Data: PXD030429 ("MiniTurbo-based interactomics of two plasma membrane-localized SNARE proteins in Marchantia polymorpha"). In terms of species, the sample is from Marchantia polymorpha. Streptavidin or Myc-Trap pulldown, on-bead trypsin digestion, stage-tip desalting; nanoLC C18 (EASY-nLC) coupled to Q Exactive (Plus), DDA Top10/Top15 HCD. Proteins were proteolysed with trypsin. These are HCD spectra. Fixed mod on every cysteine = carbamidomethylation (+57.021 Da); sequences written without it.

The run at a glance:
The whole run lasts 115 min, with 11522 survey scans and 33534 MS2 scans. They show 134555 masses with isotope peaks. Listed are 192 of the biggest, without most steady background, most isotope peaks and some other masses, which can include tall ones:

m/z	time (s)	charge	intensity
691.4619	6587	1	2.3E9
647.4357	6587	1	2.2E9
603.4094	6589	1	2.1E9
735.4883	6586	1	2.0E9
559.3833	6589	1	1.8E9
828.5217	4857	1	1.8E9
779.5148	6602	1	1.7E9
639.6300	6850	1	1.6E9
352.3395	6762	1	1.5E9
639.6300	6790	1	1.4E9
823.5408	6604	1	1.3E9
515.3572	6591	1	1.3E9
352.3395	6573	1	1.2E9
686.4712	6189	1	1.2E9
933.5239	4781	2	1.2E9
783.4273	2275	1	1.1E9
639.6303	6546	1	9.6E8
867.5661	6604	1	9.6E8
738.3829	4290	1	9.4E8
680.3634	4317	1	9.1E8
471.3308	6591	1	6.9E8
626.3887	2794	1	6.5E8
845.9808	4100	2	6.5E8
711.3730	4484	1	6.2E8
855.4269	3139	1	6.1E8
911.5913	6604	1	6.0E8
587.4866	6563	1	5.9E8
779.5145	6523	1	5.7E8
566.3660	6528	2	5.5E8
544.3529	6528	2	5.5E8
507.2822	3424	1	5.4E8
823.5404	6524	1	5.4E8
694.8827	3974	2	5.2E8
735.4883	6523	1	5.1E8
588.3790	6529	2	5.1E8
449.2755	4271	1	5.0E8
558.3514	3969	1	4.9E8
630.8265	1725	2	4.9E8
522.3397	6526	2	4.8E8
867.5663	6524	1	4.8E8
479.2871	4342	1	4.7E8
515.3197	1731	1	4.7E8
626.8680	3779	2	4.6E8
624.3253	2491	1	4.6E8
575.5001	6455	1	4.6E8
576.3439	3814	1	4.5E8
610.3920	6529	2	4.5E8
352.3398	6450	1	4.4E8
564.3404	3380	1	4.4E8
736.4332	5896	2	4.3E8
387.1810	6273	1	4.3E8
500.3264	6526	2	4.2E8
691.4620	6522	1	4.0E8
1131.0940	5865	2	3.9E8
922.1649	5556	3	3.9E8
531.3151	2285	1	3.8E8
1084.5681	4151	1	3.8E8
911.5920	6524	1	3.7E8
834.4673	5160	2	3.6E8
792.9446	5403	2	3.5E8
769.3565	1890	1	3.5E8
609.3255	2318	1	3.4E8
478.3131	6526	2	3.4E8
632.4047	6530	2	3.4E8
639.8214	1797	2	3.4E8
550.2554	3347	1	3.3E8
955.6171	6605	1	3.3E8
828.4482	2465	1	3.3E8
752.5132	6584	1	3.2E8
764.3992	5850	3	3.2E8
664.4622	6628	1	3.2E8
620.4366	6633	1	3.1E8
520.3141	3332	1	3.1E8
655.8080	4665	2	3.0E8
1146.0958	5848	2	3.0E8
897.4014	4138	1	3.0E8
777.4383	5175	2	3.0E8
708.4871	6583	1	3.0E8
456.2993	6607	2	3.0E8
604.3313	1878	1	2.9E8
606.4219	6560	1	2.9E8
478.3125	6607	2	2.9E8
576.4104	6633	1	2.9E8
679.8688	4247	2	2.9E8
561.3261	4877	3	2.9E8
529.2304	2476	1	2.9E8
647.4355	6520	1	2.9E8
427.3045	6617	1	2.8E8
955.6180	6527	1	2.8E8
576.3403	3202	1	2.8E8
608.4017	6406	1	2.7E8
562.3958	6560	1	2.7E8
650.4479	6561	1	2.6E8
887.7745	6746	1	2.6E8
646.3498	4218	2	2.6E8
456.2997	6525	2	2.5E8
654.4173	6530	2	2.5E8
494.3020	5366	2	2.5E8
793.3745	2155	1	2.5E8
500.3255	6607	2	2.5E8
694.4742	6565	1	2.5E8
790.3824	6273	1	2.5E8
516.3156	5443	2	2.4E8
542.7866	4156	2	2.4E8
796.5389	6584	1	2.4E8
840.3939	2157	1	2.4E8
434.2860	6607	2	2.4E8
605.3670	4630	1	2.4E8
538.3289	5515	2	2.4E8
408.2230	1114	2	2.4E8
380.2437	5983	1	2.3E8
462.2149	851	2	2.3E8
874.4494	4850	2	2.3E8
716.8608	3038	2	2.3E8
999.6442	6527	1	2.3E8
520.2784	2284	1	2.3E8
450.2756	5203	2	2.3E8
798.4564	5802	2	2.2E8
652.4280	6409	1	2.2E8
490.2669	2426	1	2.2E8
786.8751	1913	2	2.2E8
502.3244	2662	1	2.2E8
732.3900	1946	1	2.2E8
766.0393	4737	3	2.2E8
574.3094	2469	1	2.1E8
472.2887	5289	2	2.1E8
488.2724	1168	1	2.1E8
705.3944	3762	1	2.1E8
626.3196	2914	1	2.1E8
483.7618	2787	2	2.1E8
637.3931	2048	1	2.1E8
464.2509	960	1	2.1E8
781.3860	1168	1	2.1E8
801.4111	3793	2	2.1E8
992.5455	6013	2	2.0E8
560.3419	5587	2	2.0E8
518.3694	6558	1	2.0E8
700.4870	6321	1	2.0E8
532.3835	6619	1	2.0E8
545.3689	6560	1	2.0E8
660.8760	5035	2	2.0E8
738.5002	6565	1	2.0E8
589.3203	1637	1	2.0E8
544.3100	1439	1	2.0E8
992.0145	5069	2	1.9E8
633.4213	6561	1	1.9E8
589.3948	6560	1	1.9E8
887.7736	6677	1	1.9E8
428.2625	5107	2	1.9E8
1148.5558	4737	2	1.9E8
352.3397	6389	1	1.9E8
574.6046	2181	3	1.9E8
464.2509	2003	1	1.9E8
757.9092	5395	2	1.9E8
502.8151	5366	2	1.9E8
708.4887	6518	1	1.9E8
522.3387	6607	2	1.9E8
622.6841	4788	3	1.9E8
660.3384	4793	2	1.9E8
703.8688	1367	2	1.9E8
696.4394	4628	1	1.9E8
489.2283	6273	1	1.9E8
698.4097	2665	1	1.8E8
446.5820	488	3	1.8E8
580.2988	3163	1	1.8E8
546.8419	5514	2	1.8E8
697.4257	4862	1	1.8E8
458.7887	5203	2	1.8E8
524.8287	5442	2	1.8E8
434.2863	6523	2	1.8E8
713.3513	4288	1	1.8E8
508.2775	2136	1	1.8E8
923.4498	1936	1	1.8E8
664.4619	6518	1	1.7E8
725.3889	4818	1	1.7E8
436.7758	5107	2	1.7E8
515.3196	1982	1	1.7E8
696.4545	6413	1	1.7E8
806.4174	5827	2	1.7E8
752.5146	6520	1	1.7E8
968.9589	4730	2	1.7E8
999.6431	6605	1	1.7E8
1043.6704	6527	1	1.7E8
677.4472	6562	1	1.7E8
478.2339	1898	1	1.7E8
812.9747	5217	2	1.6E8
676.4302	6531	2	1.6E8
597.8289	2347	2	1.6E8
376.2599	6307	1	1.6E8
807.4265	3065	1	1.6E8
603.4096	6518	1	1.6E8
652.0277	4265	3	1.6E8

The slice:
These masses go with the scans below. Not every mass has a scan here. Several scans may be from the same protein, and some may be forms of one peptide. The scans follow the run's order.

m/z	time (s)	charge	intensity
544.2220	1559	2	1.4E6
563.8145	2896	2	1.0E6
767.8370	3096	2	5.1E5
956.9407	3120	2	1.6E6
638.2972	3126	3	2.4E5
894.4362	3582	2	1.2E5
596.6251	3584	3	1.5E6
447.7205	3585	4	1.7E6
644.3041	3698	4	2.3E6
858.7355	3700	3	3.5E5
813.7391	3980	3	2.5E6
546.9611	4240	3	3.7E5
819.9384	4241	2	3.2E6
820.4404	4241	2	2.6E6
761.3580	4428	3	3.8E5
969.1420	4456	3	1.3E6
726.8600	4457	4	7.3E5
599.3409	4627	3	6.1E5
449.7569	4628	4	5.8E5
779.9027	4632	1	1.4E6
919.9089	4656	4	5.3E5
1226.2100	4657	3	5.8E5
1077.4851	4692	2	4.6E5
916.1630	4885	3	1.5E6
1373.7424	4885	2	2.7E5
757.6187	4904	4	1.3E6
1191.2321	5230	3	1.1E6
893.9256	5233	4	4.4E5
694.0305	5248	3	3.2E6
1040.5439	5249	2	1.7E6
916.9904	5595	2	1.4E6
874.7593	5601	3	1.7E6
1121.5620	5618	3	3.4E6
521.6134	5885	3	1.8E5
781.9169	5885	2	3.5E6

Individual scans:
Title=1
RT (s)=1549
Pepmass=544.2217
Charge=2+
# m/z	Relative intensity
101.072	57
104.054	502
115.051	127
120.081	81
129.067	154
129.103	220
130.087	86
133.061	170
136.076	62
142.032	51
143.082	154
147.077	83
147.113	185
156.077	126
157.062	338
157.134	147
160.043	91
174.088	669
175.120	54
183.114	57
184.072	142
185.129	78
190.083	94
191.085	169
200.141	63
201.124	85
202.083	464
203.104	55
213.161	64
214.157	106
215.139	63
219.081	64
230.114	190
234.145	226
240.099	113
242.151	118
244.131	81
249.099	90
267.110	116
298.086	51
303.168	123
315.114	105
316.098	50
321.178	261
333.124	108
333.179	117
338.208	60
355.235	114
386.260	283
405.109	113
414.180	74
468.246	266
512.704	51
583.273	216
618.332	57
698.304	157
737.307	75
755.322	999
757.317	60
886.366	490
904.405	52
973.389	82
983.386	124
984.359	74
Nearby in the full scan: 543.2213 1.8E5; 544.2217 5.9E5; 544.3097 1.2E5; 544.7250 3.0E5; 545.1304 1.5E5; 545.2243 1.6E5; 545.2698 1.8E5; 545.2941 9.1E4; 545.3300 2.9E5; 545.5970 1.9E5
Putative peptide: NSMGDDFSSK
Probability correct: 99%
Competing matches: nothing close
From: Uncharacterized protein (MARPO_0129s0046, A0A2R6W8I9)
Ions assigned:
104.054	immonium M
120.081	immonium F
129.103	y1-H2O
130.087	y1-NH3
147.113	y1
174.088	a2
184.072	b2-H2O
191.085	int. SM-CO
202.083	b2
219.081	int. SM
234.145	y2
303.168	y3-H2O
315.114	b3-H2O
316.098	b3-NH3
321.178	y3
333.124	b3
468.246	y4
583.273	y5
698.304	y6
737.307	y7-H2O
755.322	y7
886.366	y8
973.389	y9

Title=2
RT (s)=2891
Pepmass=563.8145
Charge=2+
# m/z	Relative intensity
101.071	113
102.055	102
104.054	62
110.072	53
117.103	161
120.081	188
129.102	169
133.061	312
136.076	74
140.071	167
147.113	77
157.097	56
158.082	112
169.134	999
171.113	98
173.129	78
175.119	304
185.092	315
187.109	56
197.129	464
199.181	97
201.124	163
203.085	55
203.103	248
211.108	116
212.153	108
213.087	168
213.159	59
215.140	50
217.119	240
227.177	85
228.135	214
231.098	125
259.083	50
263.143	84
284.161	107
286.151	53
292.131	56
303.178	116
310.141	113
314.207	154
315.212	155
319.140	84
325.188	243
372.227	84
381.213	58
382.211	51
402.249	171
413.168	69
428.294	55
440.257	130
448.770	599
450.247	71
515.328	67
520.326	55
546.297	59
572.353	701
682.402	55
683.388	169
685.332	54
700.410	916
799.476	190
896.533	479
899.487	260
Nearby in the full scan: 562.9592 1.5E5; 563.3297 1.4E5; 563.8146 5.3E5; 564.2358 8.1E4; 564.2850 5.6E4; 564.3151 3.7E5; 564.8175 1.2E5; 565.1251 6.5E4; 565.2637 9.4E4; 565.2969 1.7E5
Putative peptide: ETPVQGLVQR
Probability correct: 99%
Competing matches: nothing close
From: Uncharacterized protein (MARPO_0129s0046, A0A2R6W8I9)
Ions assigned:
101.071	immonium Q
102.055	a1
169.134	int. PV-CO
171.113	int. GL
175.119	y1
197.129	int. PV
203.103	a2
213.087	b2-H2O
213.159	int. LV
228.135	int. VQ
231.098	b2
286.151	y2-NH3
303.178	y2
310.141	b3-H2O
325.188	int. PVQ
382.211	int. PVQG
402.249	y3
440.257	y8-NH3++
448.770	y8++
515.328	y4
572.353	y5
683.388	y6-NH3
700.410	y6
799.476	y7
896.533	y8

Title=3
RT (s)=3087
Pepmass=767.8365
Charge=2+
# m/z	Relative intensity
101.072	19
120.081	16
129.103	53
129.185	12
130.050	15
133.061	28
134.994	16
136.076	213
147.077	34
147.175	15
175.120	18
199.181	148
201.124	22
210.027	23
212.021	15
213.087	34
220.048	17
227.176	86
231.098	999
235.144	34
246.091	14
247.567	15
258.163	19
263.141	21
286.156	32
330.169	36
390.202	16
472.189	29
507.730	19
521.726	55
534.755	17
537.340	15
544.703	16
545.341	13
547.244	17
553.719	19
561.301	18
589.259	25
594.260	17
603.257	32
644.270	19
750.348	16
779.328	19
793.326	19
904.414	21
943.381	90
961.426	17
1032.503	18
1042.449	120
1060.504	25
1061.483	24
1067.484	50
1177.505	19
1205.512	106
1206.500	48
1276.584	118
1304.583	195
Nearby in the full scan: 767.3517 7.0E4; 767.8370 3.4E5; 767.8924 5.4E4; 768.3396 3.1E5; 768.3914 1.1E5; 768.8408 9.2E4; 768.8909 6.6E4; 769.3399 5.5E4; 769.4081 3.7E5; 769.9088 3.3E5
Putative peptide: EDQRDSPDVYVPD
Probability correct: 70%
Competing matches: nothing close
From: Uncharacterized protein (MARPO_0129s0046, A0A2R6W8I9), if the peptide is right
Ions assigned:
101.072	immonium Q
136.076	immonium Y
213.087	y2-H2O
231.098	y2
235.144	int. VY-CO
263.141	int. VY
330.169	y3
472.189	b8++
521.726	b9++
594.260	b10-H2O++
603.257	b10++
644.270	b5
943.381	b8
1042.449	b9
1205.512	b10
1276.584	a11
1304.583	b11

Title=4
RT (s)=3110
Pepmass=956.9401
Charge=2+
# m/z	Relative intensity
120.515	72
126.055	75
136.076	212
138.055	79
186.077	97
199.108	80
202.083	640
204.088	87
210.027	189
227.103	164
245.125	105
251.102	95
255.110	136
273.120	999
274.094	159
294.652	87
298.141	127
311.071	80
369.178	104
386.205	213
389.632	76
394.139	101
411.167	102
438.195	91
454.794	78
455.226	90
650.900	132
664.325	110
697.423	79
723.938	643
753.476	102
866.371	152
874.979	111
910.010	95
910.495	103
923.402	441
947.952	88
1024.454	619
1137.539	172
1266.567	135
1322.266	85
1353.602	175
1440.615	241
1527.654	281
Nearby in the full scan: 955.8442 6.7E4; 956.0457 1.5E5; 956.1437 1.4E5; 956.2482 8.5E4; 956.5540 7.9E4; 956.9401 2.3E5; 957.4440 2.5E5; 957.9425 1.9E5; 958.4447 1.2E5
Putative peptide: NSALSSSEITGSDSSRDLS
Probability correct: 99%
Competing matches: nothing close
From: Uncharacterized protein (MARPO_0129s0046, A0A2R6W8I9)
Ions assigned:
202.083	b2
245.125	a3
255.110	b3-H2O
273.120	b3
369.178	b4-NH3
386.205	b4
455.226	b5-H2O
664.325	y6
866.371	y8
923.402	y9
947.952	prec-H2O++
1024.454	y10
1137.539	y11
1266.567	y12
1353.602	y13
1527.654	y15

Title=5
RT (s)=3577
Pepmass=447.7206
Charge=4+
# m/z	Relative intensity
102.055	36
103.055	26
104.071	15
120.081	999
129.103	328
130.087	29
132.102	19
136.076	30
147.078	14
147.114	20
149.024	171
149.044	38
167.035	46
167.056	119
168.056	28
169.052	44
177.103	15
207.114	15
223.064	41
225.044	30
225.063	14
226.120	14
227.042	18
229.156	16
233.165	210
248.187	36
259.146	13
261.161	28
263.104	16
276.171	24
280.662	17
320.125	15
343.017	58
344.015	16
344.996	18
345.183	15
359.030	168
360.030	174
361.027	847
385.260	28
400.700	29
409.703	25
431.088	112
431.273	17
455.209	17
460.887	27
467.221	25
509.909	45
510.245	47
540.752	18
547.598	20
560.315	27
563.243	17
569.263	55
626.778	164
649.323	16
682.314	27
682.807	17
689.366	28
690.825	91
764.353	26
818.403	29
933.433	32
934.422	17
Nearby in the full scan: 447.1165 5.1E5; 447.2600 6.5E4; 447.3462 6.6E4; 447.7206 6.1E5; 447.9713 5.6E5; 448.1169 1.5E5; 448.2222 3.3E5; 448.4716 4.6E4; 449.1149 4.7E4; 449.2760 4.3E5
Putative peptide: FLFKDGFDEEERQK
Probability correct: 99%
Competing matches: nothing close
From: Uncharacterized protein (MARPO_0129s0046, A0A2R6W8I9)
Ions assigned:
102.055	immonium E
120.081	immonium F
129.103	y1-H2O
130.087	y1-NH3
147.114	y1
233.165	a2
261.161	b2
263.104	int. FD
276.171	int. FK
280.662	y4++
320.125	int. DGF
345.183	y5++
400.700	y6-H2O++
409.703	y6++
431.273	y3
460.887	y11+++
467.221	y7++
509.909	y12+++
510.245	y12+++ iso1
540.752	y8++
547.598	y13+++
560.315	y4
569.263	y9++
626.778	y10++
682.314	y11-NH3++
689.366	y5
690.825	y11++
764.353	y12++
818.403	y6
933.433	y7

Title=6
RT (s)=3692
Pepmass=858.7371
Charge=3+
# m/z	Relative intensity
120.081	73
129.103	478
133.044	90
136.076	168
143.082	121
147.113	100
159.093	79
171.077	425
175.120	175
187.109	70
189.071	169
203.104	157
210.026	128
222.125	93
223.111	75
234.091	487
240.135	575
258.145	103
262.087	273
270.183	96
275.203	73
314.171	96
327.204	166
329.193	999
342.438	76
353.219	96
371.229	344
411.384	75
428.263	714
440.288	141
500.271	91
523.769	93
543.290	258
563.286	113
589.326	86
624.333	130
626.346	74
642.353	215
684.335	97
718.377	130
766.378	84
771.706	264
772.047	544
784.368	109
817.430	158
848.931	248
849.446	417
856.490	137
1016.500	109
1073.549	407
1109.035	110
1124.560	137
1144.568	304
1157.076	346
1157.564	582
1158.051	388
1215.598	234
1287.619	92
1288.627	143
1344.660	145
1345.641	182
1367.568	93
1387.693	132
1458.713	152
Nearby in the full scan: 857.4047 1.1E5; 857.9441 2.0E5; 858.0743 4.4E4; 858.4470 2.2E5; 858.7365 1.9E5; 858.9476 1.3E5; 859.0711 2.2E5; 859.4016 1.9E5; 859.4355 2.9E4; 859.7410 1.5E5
Putative peptide: CTPPTHLWVDNEGSYVEEGQKK
Probability correct: 90%
Competing matches: nothing close
From: Uncharacterized protein (MARPO_0129s0046, A0A2R6W8I9)
Ions assigned:
129.103	y1-H2O
133.044	a1
136.076	immonium Y
147.113	y1
159.093	immonium W
234.091	a2
262.087	b2
275.203	y2
589.326	y5
684.335	y12++
718.377	y6
817.430	y7
1124.560	y10
1157.076	y20++
Further peaks fit a co-eluting peptide: EKLEAAGCTLVDVPGR (2+), giving y1 175.120, b2 258.145, y3 329.193, b3 371.229, y4 428.263, b4 500.271, y5 543.290, b6 642.353, y8 856.490, y10 1073.549, y13 1344.660

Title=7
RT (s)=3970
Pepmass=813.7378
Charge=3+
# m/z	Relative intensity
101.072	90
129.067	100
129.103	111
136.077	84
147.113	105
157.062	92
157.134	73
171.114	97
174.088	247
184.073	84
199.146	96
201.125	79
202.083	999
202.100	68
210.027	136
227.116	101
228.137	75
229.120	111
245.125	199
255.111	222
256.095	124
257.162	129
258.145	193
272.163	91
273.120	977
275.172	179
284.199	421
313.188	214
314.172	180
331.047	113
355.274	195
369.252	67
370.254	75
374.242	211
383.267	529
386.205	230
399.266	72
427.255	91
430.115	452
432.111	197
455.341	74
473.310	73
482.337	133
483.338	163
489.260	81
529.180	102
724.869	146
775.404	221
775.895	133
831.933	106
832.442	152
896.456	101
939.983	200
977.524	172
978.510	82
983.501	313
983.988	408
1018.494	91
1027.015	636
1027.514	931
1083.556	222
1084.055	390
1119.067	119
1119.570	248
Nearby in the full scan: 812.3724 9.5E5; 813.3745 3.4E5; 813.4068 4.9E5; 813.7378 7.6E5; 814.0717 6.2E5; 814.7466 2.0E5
Putative peptide: NSALSSSEITGSDSSRDLSAVVQK selected as M+1
Probability correct: 99%
Competing matches: nothing close
From: Uncharacterized protein (MARPO_0129s0046, A0A2R6W8I9)
Ions assigned:
101.072	immonium Q
129.103	y1-H2O
147.113	y1
171.114	int. AV
174.088	a2
184.073	b2-H2O
199.146	int. VV
201.125	int. LS
202.083	b2
228.137	int. VQ
229.120	int. DL
245.125	a3
255.111	b3-H2O
256.095	b3-NH3
257.162	y2-H2O
258.145	y2-NH3
272.163	int. SAL
273.120	b3
275.172	y2
374.242	y3
386.205	b4
473.310	y4
724.869	y14++
775.404	y15++
831.933	y16++
896.456	y17++
939.983	y18++
983.501	y19++
1018.494	y20-NH3++
1027.015	y20++
1027.514	y20++ iso1
1083.556	y21++
1084.055	y21++ iso1
1119.067	y22++
1119.570	y22++ iso1

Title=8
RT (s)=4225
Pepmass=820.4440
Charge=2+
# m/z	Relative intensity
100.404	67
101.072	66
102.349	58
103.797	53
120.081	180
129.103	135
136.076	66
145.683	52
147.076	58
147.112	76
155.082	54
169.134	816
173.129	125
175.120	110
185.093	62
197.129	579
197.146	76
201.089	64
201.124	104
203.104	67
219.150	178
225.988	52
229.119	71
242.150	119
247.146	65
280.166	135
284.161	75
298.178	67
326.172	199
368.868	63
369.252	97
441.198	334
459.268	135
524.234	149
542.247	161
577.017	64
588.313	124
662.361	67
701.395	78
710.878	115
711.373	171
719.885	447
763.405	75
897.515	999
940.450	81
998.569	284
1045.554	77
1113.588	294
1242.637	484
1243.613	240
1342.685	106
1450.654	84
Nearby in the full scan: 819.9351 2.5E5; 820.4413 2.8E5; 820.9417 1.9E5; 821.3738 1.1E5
Putative peptide: ISPVEDTPVIENGIR selected as M+1
Probability correct: 99%
Competing matches: nothing close
From: Uncharacterized protein (MARPO_0129s0046, A0A2R6W8I9)
Ions assigned:
169.134	int. PV-CO
173.129	a2
175.120	y1
185.093	int. SP
197.129	int. PV
201.124	b2
229.119	int. VE
280.166	b3-H2O
284.161	int. SPV
298.178	b3
326.172	int. PVE
441.198	int. PVED
459.268	y4
542.247	int. PVEDT
588.313	y5
701.395	y6
710.878	y13-H2O++
711.373	y13-NH3++
719.885	y13++
763.405	y14++
897.515	y8
998.569	y9
1113.588	y10
1242.637	y11

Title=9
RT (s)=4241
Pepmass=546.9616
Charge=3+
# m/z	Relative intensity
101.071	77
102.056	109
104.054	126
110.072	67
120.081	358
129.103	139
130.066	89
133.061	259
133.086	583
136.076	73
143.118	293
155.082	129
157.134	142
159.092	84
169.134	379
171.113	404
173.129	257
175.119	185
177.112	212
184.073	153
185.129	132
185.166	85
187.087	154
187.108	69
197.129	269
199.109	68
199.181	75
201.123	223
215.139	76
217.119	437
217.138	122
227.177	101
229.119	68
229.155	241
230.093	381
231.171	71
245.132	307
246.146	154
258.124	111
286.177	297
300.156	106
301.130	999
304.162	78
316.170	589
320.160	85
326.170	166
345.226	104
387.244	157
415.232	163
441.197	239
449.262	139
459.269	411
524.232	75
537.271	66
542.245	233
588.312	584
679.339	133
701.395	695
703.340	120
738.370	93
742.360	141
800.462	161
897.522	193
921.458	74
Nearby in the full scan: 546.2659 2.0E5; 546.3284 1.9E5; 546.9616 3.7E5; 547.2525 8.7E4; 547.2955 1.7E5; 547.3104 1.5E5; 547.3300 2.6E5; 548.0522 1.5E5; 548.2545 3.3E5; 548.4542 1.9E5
Putative peptide: ISPVEDTPVIENGIR
Probability correct: 99%
Competing matches: nothing close
From: Uncharacterized protein (MARPO_0129s0046, A0A2R6W8I9)
Ions assigned:
102.056	immonium E
173.129	a2
175.119	y1
201.123	b2
326.170	int. PVE
345.226	y3
441.197	int. PVED
449.262	y8++
459.269	y4
542.245	int. PVEDT
588.312	y5
701.395	y6
742.360	b7
800.462	y7
897.522	y8

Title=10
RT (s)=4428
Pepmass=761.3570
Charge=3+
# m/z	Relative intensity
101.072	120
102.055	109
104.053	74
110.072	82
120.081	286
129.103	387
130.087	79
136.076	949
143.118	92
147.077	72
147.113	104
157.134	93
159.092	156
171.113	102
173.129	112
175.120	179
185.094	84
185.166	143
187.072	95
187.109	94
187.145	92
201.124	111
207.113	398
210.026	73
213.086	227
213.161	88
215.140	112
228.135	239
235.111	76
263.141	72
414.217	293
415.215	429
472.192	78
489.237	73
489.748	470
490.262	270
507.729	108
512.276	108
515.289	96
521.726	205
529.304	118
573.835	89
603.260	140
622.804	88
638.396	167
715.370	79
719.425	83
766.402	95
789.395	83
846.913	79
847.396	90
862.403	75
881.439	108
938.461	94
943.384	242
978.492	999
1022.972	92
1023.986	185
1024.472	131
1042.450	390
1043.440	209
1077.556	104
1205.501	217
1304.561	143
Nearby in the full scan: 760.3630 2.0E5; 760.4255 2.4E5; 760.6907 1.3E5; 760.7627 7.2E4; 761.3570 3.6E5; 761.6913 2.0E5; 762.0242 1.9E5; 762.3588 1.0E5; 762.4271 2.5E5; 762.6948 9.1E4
Putative peptide: EDQRDSPDVYVPDYLTQNK
Probability correct: 90%
Competing matches: nothing close
From: Uncharacterized protein (MARPO_0129s0046, A0A2R6W8I9)
Ions assigned:
101.072	immonium Q
102.055	a1
129.103	y1-H2O
130.087	y1-NH3
136.076	immonium Y
147.113	y1
185.094	int. SP
187.145	int. LT-CO
213.086	int. PD
215.140	int. LT
263.141	int. VY
472.192	b8++
489.237	int. PDYL
489.748	y8++
490.262	y4
521.726	b9++
603.260	b10++
766.402	y6
881.439	y7
943.384	b8
978.492	y8
1042.450	b9
1077.556	y9
1205.501	b10
1304.561	b11

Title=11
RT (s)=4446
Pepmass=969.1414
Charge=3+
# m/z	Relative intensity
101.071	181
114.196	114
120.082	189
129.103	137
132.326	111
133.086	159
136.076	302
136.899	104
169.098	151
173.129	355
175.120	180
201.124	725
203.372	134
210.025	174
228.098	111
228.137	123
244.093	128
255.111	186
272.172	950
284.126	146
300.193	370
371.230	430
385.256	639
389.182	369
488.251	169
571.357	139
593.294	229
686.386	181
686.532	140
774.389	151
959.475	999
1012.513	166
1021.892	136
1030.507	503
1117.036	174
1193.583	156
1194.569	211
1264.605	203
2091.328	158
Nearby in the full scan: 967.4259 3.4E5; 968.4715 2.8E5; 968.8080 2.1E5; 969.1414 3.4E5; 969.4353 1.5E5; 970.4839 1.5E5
Putative peptide: TVVAPADSTVAGAGAGAGGEAYAGTDDSVLPR selected as M+2
Probability correct: 90%
Competing matches: nothing close
From: Uncharacterized protein (MARPO_0129s0046, A0A2R6W8I9)
Ions assigned:
136.076	immonium Y
169.098	int. AP
173.129	a2
175.120	y1
201.124	b2
228.137	int. VAG
244.093	int. GGE
272.172	y2
284.126	int. PAD
300.193	b3
371.230	b4
385.256	y3
571.357	y5
686.386	y6
959.475	y9
1030.507	y10
1117.036	y25-NH3++
1193.583	y11
1264.605	y12

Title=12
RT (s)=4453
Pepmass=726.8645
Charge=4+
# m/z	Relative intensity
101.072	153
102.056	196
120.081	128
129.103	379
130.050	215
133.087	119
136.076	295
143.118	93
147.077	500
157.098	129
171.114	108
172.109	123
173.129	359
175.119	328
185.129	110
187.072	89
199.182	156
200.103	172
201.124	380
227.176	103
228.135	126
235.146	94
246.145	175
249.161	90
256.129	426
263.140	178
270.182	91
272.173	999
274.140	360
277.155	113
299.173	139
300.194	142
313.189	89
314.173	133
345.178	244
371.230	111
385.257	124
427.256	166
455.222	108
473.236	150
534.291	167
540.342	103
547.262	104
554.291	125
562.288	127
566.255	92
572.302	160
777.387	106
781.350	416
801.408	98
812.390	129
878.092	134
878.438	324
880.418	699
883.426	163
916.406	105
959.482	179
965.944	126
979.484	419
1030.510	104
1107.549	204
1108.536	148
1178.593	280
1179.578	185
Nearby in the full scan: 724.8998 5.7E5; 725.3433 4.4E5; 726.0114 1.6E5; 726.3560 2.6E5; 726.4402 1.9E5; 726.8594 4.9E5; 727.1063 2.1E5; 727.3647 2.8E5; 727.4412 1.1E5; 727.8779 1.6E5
Putative peptide: TVVAPADSTVAGAGAGAGGEAYAGTDDSVLPR selected as M+1
Probability correct: 90%
Competing matches: nothing close
From: Uncharacterized protein (MARPO_0129s0046, A0A2R6W8I9)
Ions assigned:
102.056	immonium E
136.076	immonium Y
173.129	a2
175.119	y1
200.103	int. AGA
201.124	b2
228.135	int. VAG
270.182	int. VVA
272.173	y2
299.173	int. VAGA
300.194	b3
371.230	b4
385.257	y3
801.408	y7
959.482	y9

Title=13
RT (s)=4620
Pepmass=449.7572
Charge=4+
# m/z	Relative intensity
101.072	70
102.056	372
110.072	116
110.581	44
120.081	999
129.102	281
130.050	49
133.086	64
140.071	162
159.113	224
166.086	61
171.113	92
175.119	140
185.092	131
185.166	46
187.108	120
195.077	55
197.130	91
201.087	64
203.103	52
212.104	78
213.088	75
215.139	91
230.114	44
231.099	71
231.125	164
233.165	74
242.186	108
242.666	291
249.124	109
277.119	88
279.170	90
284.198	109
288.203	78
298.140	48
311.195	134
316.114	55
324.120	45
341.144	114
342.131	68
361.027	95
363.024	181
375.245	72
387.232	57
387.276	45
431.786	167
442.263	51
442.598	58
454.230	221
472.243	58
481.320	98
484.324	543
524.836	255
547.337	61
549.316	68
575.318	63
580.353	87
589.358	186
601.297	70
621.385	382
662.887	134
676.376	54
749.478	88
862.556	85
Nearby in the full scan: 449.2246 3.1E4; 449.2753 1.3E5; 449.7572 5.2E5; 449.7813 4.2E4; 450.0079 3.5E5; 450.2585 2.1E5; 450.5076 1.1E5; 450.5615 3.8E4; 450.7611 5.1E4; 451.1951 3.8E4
Putative peptide: QTELFESVLKHPVLR
Probability correct: 99%
Competing matches: nothing close
From: Uncharacterized protein (MARPO_0129s0046, A0A2R6W8I9)
Ions assigned:
101.072	a1
102.056	immonium E
110.072	immonium H
120.081	immonium F
159.113	int. SV-CO
175.119	y1
187.108	int. SV
197.130	int. PV
203.103	int. TE-CO
212.104	b2-H2O
213.088	b2-NH3
230.114	b2
231.099	int. TE
242.186	int. LK
242.666	y4++
249.124	int. FE-CO
277.119	int. FE
288.203	y2
311.195	y5++
341.144	b3-H2O
342.131	b3-NH3
375.245	y6++
387.276	y3
431.786	y7++
442.263	y11+++
442.598	y11+++ iso1
454.230	b4-H2O
472.243	b4
481.320	y8++
484.324	y4
524.836	y9++
580.353	y10-H2O++
589.358	y10++
601.297	b5-H2O
621.385	y5
662.887	y11++
749.478	y6
862.556	y7

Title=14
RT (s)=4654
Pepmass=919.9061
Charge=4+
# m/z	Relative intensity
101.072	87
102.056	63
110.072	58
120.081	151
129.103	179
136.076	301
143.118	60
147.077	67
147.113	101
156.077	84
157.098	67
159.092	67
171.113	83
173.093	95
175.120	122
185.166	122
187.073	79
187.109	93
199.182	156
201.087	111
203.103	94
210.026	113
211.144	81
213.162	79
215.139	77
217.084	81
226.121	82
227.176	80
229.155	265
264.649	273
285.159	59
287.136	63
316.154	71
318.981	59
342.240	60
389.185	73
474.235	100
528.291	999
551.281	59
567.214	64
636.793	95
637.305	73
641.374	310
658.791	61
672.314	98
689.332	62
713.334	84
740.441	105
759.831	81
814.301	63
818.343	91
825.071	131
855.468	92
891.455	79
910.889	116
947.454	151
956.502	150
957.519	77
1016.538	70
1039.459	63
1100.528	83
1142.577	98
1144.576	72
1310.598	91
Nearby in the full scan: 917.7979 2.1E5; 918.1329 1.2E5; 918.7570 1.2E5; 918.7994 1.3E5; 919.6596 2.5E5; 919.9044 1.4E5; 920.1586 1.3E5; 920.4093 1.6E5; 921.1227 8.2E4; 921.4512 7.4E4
Putative peptide: LGSASMSGIDHMNCAGYQGGN(deam)FNYGETDVIPQQR selected as M+1
Probability correct: 15%
Competing matches: LGSASMSGIDHMN(deam)CAGYQGGNFNYGETDVIPQQR selected as M+1 [15%]; LGSASMSGIDHMNCAGYQGGNFN(deam)YGETDVIPQQR selected as M+1 [15%]; LGSASMSGIDHMNCAGYQGGNFNYGETDVIPQQR selected as M+2 [10%]
From: Uncharacterized protein (MARPO_0129s0046, A0A2R6W8I9), if the peptide is right
Ions assigned (top candidate):
101.072	immonium Q
102.056	immonium E
110.072	immonium H
120.081	immonium F
136.076	immonium Y
143.118	a2
171.113	b2
175.120	y1
264.649	y4++
389.185	int. MSGI
528.291	y4
641.374	y5
740.441	y6
855.468	y7
956.502	y8
1142.577	y10

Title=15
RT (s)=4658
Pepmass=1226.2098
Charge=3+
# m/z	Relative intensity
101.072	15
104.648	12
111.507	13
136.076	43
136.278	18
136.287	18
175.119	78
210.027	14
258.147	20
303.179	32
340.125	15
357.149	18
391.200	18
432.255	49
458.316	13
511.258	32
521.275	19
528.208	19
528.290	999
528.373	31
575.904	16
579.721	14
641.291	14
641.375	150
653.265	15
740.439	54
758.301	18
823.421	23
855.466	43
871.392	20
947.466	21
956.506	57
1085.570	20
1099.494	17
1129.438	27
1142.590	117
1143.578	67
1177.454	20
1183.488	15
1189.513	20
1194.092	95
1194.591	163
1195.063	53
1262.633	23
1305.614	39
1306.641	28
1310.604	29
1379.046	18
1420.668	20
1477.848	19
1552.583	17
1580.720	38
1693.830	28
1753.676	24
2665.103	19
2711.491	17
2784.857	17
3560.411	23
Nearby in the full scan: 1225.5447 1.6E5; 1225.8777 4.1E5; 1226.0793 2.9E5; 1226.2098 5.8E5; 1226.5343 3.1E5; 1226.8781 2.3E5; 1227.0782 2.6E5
Putative peptide: LGSASMSGIDHMNCAGYQGGNFNYGETDVIPQQR selected as M+2
Probability correct: 65%
Competing matches: LGSASMSGIDHMNCAGYQGGNFN(deam)YGETDVIPQQR selected as M+1 [15%]
From: Uncharacterized protein (MARPO_0129s0046, A0A2R6W8I9)
Ions assigned (top candidate):
101.072	immonium Q
136.076	immonium Y
175.119	y1
258.147	b3
303.179	y2
511.258	y4-NH3
528.290	y4
641.375	y5
740.439	y6
758.301	b15-NH3++
855.466	y7
956.506	y8
1085.570	y9
1142.590	y10

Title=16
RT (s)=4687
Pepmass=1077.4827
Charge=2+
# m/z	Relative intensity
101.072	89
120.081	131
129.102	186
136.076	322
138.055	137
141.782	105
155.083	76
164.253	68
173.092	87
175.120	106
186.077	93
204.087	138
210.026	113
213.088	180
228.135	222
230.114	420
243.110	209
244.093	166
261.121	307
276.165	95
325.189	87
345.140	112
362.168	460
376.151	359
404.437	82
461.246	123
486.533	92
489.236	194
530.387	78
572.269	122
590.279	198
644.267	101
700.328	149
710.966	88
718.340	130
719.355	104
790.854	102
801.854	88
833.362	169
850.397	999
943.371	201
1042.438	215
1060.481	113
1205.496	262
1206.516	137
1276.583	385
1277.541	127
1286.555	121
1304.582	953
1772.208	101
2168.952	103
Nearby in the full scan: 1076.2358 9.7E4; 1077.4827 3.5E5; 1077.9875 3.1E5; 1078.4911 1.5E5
Compared with scan 10, the neutral mass is about 128.10 Da lighter. Shared peaks include scan 10's b8, b9, b10 and b11. Moved by the same mass: scan 10's y4 to 362.168 (y3 here), y8 to 850.397 (y7 here).
Putative peptide: EDQRDSPDVYVPDYLTQN
Probability correct: 90%
Competing matches: nothing close
From: Uncharacterized protein (MARPO_0129s0046, A0A2R6W8I9)
Ions assigned:
101.072	immonium Q
136.076	immonium Y
213.088	int. PD
230.114	int. TQ
243.110	y2-H2O
244.093	y2-NH3
261.121	y2
345.140	a3
362.168	y3
376.151	int. PDY
489.236	int. PDYL
590.279	int. PDYLT
644.267	b5
718.340	int. PDYLTQ
833.362	y7-NH3
850.397	y7
943.371	b8
1042.438	b9
1205.496	b10
1276.583	a11
1286.555	b11-H2O
1304.582	b11

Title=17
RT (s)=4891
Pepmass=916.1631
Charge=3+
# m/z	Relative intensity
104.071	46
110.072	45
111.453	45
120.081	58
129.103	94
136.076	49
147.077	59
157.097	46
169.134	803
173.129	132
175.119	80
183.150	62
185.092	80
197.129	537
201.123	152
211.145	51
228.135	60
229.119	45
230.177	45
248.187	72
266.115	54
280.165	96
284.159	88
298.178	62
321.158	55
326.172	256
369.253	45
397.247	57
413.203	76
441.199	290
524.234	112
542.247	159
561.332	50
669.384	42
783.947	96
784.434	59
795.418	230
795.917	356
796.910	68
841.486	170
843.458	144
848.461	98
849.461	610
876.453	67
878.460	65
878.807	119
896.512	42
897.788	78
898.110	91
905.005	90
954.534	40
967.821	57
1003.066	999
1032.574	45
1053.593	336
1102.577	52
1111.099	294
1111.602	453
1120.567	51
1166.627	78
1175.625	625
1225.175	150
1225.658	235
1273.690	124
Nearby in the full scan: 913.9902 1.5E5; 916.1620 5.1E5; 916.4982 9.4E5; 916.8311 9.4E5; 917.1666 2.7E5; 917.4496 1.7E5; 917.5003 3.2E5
Compared with scan 9, the neutral mass is about 1107.60 Da heavier. Shared peaks include scan 9's b2 and y1. Moved by the same mass, divided by the ion's charge: that scan's y8++ to 1003.066 (y18++ here).
Putative peptide: ISPVEDTPVIENGIRETPVQGLVQR
Probability correct: 90%
Competing matches: nothing close
From: Uncharacterized protein (MARPO_0129s0046, A0A2R6W8I9)
Ions assigned:
173.129	a2
175.119	y1
201.123	b2
280.165	b3-H2O
284.159	int. SPV
298.178	b3
326.172	int. PVE
369.253	a4
397.247	b4
413.203	int. SPVE
441.199	int. PVED
542.247	int. PVEDT
783.947	y14++
848.461	y15++
849.461	y23+++
905.005	y16++
954.534	y17++
1003.066	y18++
1053.593	y19++
1102.577	y20-NH3++
1111.099	y20++
1111.602	y20++ iso1
1166.627	y21-H2O++
1175.625	y21++
1225.175	y22++
1273.690	y23++

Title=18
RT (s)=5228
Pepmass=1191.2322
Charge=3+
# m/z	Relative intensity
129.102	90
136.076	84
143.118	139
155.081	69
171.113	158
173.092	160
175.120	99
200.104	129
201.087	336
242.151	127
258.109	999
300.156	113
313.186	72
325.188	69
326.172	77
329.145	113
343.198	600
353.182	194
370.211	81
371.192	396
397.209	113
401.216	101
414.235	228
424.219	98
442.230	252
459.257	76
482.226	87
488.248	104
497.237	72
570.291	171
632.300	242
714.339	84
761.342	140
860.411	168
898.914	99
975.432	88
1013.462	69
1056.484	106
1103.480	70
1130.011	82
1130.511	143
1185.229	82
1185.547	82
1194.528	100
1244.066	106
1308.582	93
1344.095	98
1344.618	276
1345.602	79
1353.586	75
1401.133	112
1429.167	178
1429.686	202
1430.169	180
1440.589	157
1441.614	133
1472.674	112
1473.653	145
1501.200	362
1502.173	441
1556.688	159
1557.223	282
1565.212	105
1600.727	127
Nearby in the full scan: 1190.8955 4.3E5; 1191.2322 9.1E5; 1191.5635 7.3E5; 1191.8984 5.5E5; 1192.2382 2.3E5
Putative peptide: AEGLAQGSGLAEVEFSLDDKISSYQDVEGSSPER selected as M+1
Probability correct: 99%
Competing matches: nothing close
From: Uncharacterized protein (MARPO_0129s0046, A0A2R6W8I9)
Ions assigned:
136.076	immonium Y
143.118	int. GL-CO
171.113	int. GL
173.092	a2
175.120	y1
200.104	int. AQ
201.087	b2
242.151	int. GLA
258.109	b3
300.156	int. EGL
313.186	int. LAQ
329.145	int. GSSP
343.198	a4
353.182	b4-H2O
371.192	b4
401.216	y3
414.235	a5
424.219	b5-H2O
442.230	b5
488.248	y4
570.291	b6
632.300	y6
714.339	b8
761.342	y7
860.411	y8
898.914	y16++
975.432	y9
1056.484	y19++
1103.480	y10
1130.011	y20++
1130.511	y20++ iso1
1185.229	prec-NH3+++
1185.547	y21-H2O++
1194.528	y21++
1244.066	y22++
1308.582	y23++
1344.095	y24++
1353.586	y12
1429.167	y26++
1472.674	y27++
1501.200	y28++
1556.688	y29-NH3++
1565.212	y29++
1600.727	y30++

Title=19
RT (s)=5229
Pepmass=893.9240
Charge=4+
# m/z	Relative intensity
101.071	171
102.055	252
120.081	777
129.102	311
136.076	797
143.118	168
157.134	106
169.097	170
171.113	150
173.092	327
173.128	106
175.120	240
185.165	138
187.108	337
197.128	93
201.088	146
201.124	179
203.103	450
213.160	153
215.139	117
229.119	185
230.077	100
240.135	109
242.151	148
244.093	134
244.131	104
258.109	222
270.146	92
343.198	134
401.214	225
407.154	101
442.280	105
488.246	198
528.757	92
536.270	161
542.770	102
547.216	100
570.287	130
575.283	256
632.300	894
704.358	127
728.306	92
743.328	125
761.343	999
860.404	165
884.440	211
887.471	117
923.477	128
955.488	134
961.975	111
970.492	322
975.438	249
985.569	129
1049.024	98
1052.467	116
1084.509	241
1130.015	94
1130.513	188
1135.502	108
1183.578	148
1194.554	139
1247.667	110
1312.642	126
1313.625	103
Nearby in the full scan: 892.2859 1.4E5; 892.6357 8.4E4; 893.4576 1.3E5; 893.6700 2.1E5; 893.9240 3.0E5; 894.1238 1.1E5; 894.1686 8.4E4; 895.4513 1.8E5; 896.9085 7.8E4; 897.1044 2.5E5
Putative peptide: AEGLAQGSGLAEVEFSLDDKISSYQDVEGSSPER selected as M+2
Probability correct: 90%
Competing matches: nothing close
From: Uncharacterized protein (MARPO_0129s0046, A0A2R6W8I9)
Ions assigned:
101.071	immonium Q
102.055	immonium E
120.081	immonium F
136.076	immonium Y
143.118	int. GL-CO
171.113	int. GL
173.092	a2
173.128	int. SL-CO
175.120	y1
201.088	b2
201.124	int. SL
229.119	int. EV
242.151	int. GLA
244.093	int. QD
244.131	int. DK
258.109	b3
401.214	y3
407.154	int. YQD
488.246	y4
570.287	b6
575.283	y5
632.300	y6
743.328	y7-H2O
761.343	y7
860.404	y8
884.440	b10
955.488	b11
975.438	y9
1084.509	b12
1130.015	y20++
1130.513	y20++ iso1
1183.578	b13
1194.554	y21++
1312.642	b14

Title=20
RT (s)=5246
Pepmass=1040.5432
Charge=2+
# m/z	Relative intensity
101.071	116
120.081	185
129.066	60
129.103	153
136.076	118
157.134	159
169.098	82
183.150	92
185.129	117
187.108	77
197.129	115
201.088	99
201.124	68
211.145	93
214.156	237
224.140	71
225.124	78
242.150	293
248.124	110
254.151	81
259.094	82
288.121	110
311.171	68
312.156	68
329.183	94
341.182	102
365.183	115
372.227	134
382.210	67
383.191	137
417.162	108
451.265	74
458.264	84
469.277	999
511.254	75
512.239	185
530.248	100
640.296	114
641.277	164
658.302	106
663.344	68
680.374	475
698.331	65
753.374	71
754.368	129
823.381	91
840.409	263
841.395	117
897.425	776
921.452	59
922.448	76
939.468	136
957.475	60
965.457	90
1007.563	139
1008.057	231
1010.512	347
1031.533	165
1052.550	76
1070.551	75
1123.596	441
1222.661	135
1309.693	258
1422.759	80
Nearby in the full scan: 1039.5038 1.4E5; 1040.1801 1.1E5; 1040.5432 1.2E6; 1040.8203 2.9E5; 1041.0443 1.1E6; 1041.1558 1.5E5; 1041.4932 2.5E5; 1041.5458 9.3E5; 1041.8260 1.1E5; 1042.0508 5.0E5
Putative peptide: QLSAEELSVLLGCPNPPQK
Probability correct: 99%
Competing matches: nothing close
From: Uncharacterized protein (MARPO_0129s0046, A0A2R6W8I9)
Ions assigned:
101.071	a1
129.103	y1-H2O
169.098	int. SV-H2O
187.108	int. SV
201.088	int. AE
201.124	int. LS
214.156	a2
224.140	b2-H2O
225.124	b2-NH3
242.150	b2
259.094	int. EE
288.121	int. SAE
311.171	b3-H2O
312.156	b3-NH3
329.183	b3
372.227	y3
382.210	b4-H2O
383.191	b4-NH3
417.162	int. SAEE
451.265	y4-H2O
469.277	y4
511.254	b5-H2O
512.239	b5-NH3
640.296	b6-H2O
641.277	b6-NH3
658.302	b6
663.344	y6-NH3
680.374	y6
753.374	b7-H2O
754.368	b7-NH3
823.381	y7-NH3
840.409	y7
841.395	b8-NH3
897.425	y8
939.468	b9-H2O
1010.512	y9
1031.533	prec-H2O++
1052.550	b10-H2O
1123.596	y10
1222.661	y11
1309.693	y12

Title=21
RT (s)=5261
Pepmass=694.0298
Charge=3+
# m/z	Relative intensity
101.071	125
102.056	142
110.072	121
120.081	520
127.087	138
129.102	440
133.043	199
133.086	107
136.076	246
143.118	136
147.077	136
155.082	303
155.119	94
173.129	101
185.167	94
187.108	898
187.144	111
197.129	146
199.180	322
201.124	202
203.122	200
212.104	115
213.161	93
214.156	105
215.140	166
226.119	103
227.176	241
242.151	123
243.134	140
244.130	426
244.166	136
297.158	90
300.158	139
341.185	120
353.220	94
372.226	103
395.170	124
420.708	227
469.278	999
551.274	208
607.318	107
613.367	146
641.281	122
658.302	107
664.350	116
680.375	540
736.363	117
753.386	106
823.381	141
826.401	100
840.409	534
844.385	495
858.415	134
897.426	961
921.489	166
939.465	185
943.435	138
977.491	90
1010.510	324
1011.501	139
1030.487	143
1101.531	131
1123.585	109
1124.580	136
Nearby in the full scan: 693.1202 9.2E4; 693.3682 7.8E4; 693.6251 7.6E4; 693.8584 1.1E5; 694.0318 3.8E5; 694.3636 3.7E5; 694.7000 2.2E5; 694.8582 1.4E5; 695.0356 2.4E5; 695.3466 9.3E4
Same neutral mass as scan 20, at another charge and at about the same time. Recurring here: scan 20's b6, y3, y4, y6, y7, y8, y9 and y10.
Putative peptide: QLSAEELSVLLGCPNPPQK
Probability correct: 99%
Competing matches: nothing close
From: Uncharacterized protein (MARPO_0129s0046, A0A2R6W8I9)
Ions assigned:
101.071	a1
102.056	immonium E
129.102	y1-H2O
133.043	immonium C(cam)
214.156	a2
242.151	b2
372.226	y3
420.708	y7++
469.278	y4
641.281	b6-NH3
658.302	b6
680.375	y6
753.386	b7-H2O
823.381	y7-NH3
840.409	y7
858.415	b8
897.426	y8
1010.510	y9
1123.585	y10
1124.580	y10 iso1

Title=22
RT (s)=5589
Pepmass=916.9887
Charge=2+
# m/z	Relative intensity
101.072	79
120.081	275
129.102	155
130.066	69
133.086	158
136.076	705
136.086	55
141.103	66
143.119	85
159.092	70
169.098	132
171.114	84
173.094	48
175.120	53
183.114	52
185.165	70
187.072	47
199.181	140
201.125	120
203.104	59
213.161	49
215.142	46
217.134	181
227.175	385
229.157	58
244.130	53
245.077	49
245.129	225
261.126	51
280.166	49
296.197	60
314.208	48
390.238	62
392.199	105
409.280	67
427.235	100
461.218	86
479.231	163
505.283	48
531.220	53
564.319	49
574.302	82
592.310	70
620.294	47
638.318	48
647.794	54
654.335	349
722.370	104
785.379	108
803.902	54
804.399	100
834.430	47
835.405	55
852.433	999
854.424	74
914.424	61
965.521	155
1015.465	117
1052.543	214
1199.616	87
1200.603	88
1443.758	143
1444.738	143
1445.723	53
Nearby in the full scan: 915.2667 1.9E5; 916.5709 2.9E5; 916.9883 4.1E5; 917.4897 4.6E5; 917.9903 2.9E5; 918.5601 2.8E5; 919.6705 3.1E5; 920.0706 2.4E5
Putative peptide: LLYPFFSLPTPGPNNR
Probability correct: 99%
Competing matches: nothing close
From: Uncharacterized protein (MARPO_0129s0046, A0A2R6W8I9)
Ions assigned:
120.081	immonium F
136.076	immonium Y
175.120	y1
183.114	int. SL-H2O
199.181	a2
201.125	int. SL
217.134	int. PF-CO
227.175	b2
245.129	int. PF
261.126	int. YP
390.238	b3
392.199	int. PFF
479.231	int. PFFS
592.310	int. PFFSL
654.335	y6
722.370	y13++
803.902	y14++
804.399	y14++ iso1
834.430	y8-H2O
835.405	y8-NH3
852.433	y8
965.521	y9
1052.543	y10
1199.616	y11
1443.758	y13

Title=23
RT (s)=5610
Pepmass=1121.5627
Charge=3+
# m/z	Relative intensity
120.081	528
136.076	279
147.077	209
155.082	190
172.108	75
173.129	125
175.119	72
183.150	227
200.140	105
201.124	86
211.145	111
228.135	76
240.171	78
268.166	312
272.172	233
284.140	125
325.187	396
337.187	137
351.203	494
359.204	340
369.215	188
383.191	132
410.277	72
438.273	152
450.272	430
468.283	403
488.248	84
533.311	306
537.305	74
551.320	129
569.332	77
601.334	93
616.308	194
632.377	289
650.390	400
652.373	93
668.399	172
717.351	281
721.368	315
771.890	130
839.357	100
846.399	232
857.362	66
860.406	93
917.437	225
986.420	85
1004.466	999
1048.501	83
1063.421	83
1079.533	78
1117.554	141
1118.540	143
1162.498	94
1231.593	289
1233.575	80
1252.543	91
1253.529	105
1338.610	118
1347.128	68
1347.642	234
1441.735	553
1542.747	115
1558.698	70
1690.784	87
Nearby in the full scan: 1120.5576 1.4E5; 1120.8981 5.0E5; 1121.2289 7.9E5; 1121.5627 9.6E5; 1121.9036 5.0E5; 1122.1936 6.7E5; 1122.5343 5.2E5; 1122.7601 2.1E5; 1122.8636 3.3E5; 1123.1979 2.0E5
Putative peptide: SIPGLTVPSPDSGATGSFFTPINISAETGAESPR selected as M+2
Probability correct: 99%
Competing matches: nothing close
From: Uncharacterized protein (MARPO_0129s0046, A0A2R6W8I9)
Ions assigned:
120.081	immonium F
155.082	int. PG
173.129	a2
175.119	y1
183.150	int. IP-CO
200.140	int. IN-CO
201.124	b2
211.145	int. IP
228.135	int. IN
268.166	int. IPG
272.172	y2
325.187	int. PIN
337.187	b4-H2O
359.204	y3
369.215	int. PGLT
438.273	int. PINI
450.272	b5-H2O
468.283	b5
488.248	y4
551.320	b6-H2O
569.332	b6
616.308	y6
650.390	b7-H2O
668.399	b7
717.351	y7
721.368	y14++
771.890	y15++
846.399	y8
917.437	y9
1004.466	y10
1117.554	y11
1231.593	y12
1347.128	y27++
1441.735	y14

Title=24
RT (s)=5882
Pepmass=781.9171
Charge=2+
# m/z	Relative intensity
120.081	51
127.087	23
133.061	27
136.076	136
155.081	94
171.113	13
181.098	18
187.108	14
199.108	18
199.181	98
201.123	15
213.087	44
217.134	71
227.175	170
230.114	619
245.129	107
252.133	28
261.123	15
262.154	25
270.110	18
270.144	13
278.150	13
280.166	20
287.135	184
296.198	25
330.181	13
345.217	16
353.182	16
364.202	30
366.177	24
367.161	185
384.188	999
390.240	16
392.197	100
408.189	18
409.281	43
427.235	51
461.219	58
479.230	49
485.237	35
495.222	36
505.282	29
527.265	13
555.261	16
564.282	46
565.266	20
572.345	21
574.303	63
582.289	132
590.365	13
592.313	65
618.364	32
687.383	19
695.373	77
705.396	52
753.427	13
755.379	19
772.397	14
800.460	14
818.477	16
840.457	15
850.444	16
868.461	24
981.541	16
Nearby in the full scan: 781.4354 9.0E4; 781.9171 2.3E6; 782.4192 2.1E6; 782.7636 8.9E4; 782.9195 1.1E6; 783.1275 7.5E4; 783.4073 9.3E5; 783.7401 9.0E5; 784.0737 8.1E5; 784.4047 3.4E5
Against scan 22, this peptide measures about 270.14 Da lighter. Recurring here: that scan's b2 and b3. Shifted by that mass: that scan's y6 to 384.188 (y4 here), y8 to 582.289 (y6 here), y9 to 695.373 (y7 here).
Putative peptide: LLYPFFSLPTPGPN
Probability correct: 99%
Competing matches: nothing close
From: Uncharacterized protein (MARPO_0129s0046, A0A2R6W8I9)
Ions assigned:
120.081	immonium F
127.087	int. PG-CO
133.061	y1
136.076	immonium Y
155.081	int. PG
171.113	int. PT-CO
181.098	int. PT-H2O
199.108	int. PT
199.181	a2
201.123	int. SL
213.087	y2-NH3
217.134	int. PF-CO
227.175	b2
230.114	y2
245.129	int. PF
252.133	int. PGP
261.123	int. YP
270.110	y3-NH3
287.135	y3
353.182	int. PTPG
366.177	y4-H2O
367.161	y4-NH3
384.188	y4
390.240	b3
392.197	int. PFF
408.189	int. YPF
479.230	int. PFFS
485.237	y5
555.261	int. YPFF
564.282	y6-H2O
565.266	y6-NH3
582.289	y6
592.313	int. PFFSL
695.373	y7
850.444	b7-H2O
868.461	b7
981.541	b8

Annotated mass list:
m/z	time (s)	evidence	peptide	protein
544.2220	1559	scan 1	NSMGDDFSSK	Uncharacterized protein (A0A2R6W8I9)
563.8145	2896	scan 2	ETPVQGLVQR	Uncharacterized protein (A0A2R6W8I9)
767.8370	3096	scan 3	EDQRDSPDVYVPD (uncertain)	Uncharacterized protein (A0A2R6W8I9), if the peptide is right
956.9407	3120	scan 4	NSALSSSEITGSDSSRDLS	Uncharacterized protein (A0A2R6W8I9)
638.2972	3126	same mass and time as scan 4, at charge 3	NSALSSSEITGSDSSRDLS	Uncharacterized protein (A0A2R6W8I9)
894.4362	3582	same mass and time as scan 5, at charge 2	FLFKDGFDEEERQK	Uncharacterized protein (A0A2R6W8I9)
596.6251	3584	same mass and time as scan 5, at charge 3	FLFKDGFDEEERQK	Uncharacterized protein (A0A2R6W8I9)
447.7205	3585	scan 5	FLFKDGFDEEERQK	Uncharacterized protein (A0A2R6W8I9)
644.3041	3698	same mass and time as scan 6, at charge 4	CTPPTHLWVDNEGSYVEEGQKK	Uncharacterized protein (A0A2R6W8I9)
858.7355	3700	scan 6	CTPPTHLWVDNEGSYVEEGQKK	Uncharacterized protein (A0A2R6W8I9)
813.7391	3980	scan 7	NSALSSSEITGSDSSRDLSAVVQK selected as M+1	Uncharacterized protein (A0A2R6W8I9)
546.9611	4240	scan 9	ISPVEDTPVIENGIR	Uncharacterized protein (A0A2R6W8I9)
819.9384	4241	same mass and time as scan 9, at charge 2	ISPVEDTPVIENGIR	Uncharacterized protein (A0A2R6W8I9)
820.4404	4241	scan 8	ISPVEDTPVIENGIR selected as M+1	Uncharacterized protein (A0A2R6W8I9)
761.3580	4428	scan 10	EDQRDSPDVYVPDYLTQNK	Uncharacterized protein (A0A2R6W8I9)
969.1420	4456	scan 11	TVVAPADSTVAGAGAGAGGEAYAGTDDSVLPR selected as M+2	Uncharacterized protein (A0A2R6W8I9)
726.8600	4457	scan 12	TVVAPADSTVAGAGAGAGGEAYAGTDDSVLPR selected as M+1	Uncharacterized protein (A0A2R6W8I9)
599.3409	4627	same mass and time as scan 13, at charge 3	QTELFESVLKHPVLR	Uncharacterized protein (A0A2R6W8I9)
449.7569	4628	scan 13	QTELFESVLKHPVLR	Uncharacterized protein (A0A2R6W8I9)
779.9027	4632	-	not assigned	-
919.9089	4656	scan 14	LGSASMSGIDHMNCAGYQGGN(deam)FNYGETDVIPQQR selected as M+1 (only a guess)	Uncharacterized protein (A0A2R6W8I9), if the peptide is right
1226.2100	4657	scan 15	LGSASMSGIDHMNCAGYQGGNFNYGETDVIPQQR selected as M+2 (uncertain)	Uncharacterized protein (A0A2R6W8I9)
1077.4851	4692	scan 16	EDQRDSPDVYVPDYLTQN	Uncharacterized protein (A0A2R6W8I9)
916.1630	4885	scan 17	ISPVEDTPVIENGIRETPVQGLVQR	Uncharacterized protein (A0A2R6W8I9)
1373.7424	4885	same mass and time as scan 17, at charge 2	ISPVEDTPVIENGIRETPVQGLVQR	Uncharacterized protein (A0A2R6W8I9)
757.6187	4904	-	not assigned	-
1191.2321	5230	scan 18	AEGLAQGSGLAEVEFSLDDKISSYQDVEGSSPER selected as M+1	Uncharacterized protein (A0A2R6W8I9)
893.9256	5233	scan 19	AEGLAQGSGLAEVEFSLDDKISSYQDVEGSSPER selected as M+2	Uncharacterized protein (A0A2R6W8I9)
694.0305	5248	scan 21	QLSAEELSVLLGCPNPPQK	Uncharacterized protein (A0A2R6W8I9)
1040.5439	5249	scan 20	QLSAEELSVLLGCPNPPQK	Uncharacterized protein (A0A2R6W8I9)
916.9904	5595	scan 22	LLYPFFSLPTPGPNNR	Uncharacterized protein (A0A2R6W8I9)
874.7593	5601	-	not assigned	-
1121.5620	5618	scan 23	SIPGLTVPSPDSGATGSFFTPINISAETGAESPR selected as M+2	Uncharacterized protein (A0A2R6W8I9)
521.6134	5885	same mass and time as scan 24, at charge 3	LLYPFFSLPTPGPN	Uncharacterized protein (A0A2R6W8I9)
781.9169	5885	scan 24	LLYPFFSLPTPGPN	Uncharacterized protein (A0A2R6W8I9)

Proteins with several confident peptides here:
- Scans 1, 2, 4, 5, 6, 7, 8, 9, 10, 11, 12, 13, 15, 16, 17, 18, 19, 20, 21, 22, 23 and 24: 18 peptides of Uncharacterized protein (MARPO_0129s0046, A0A2R6W8I9). These scans cover residues 152-183, 275-299, 323-346, 434-467, 517-526, 574-607, 711-729, 798-819, 832-847, 851-869, 892-905, 1042-1075 and 1128-1142 of its 1281 residues. Scans 3 and 14 may belong here too.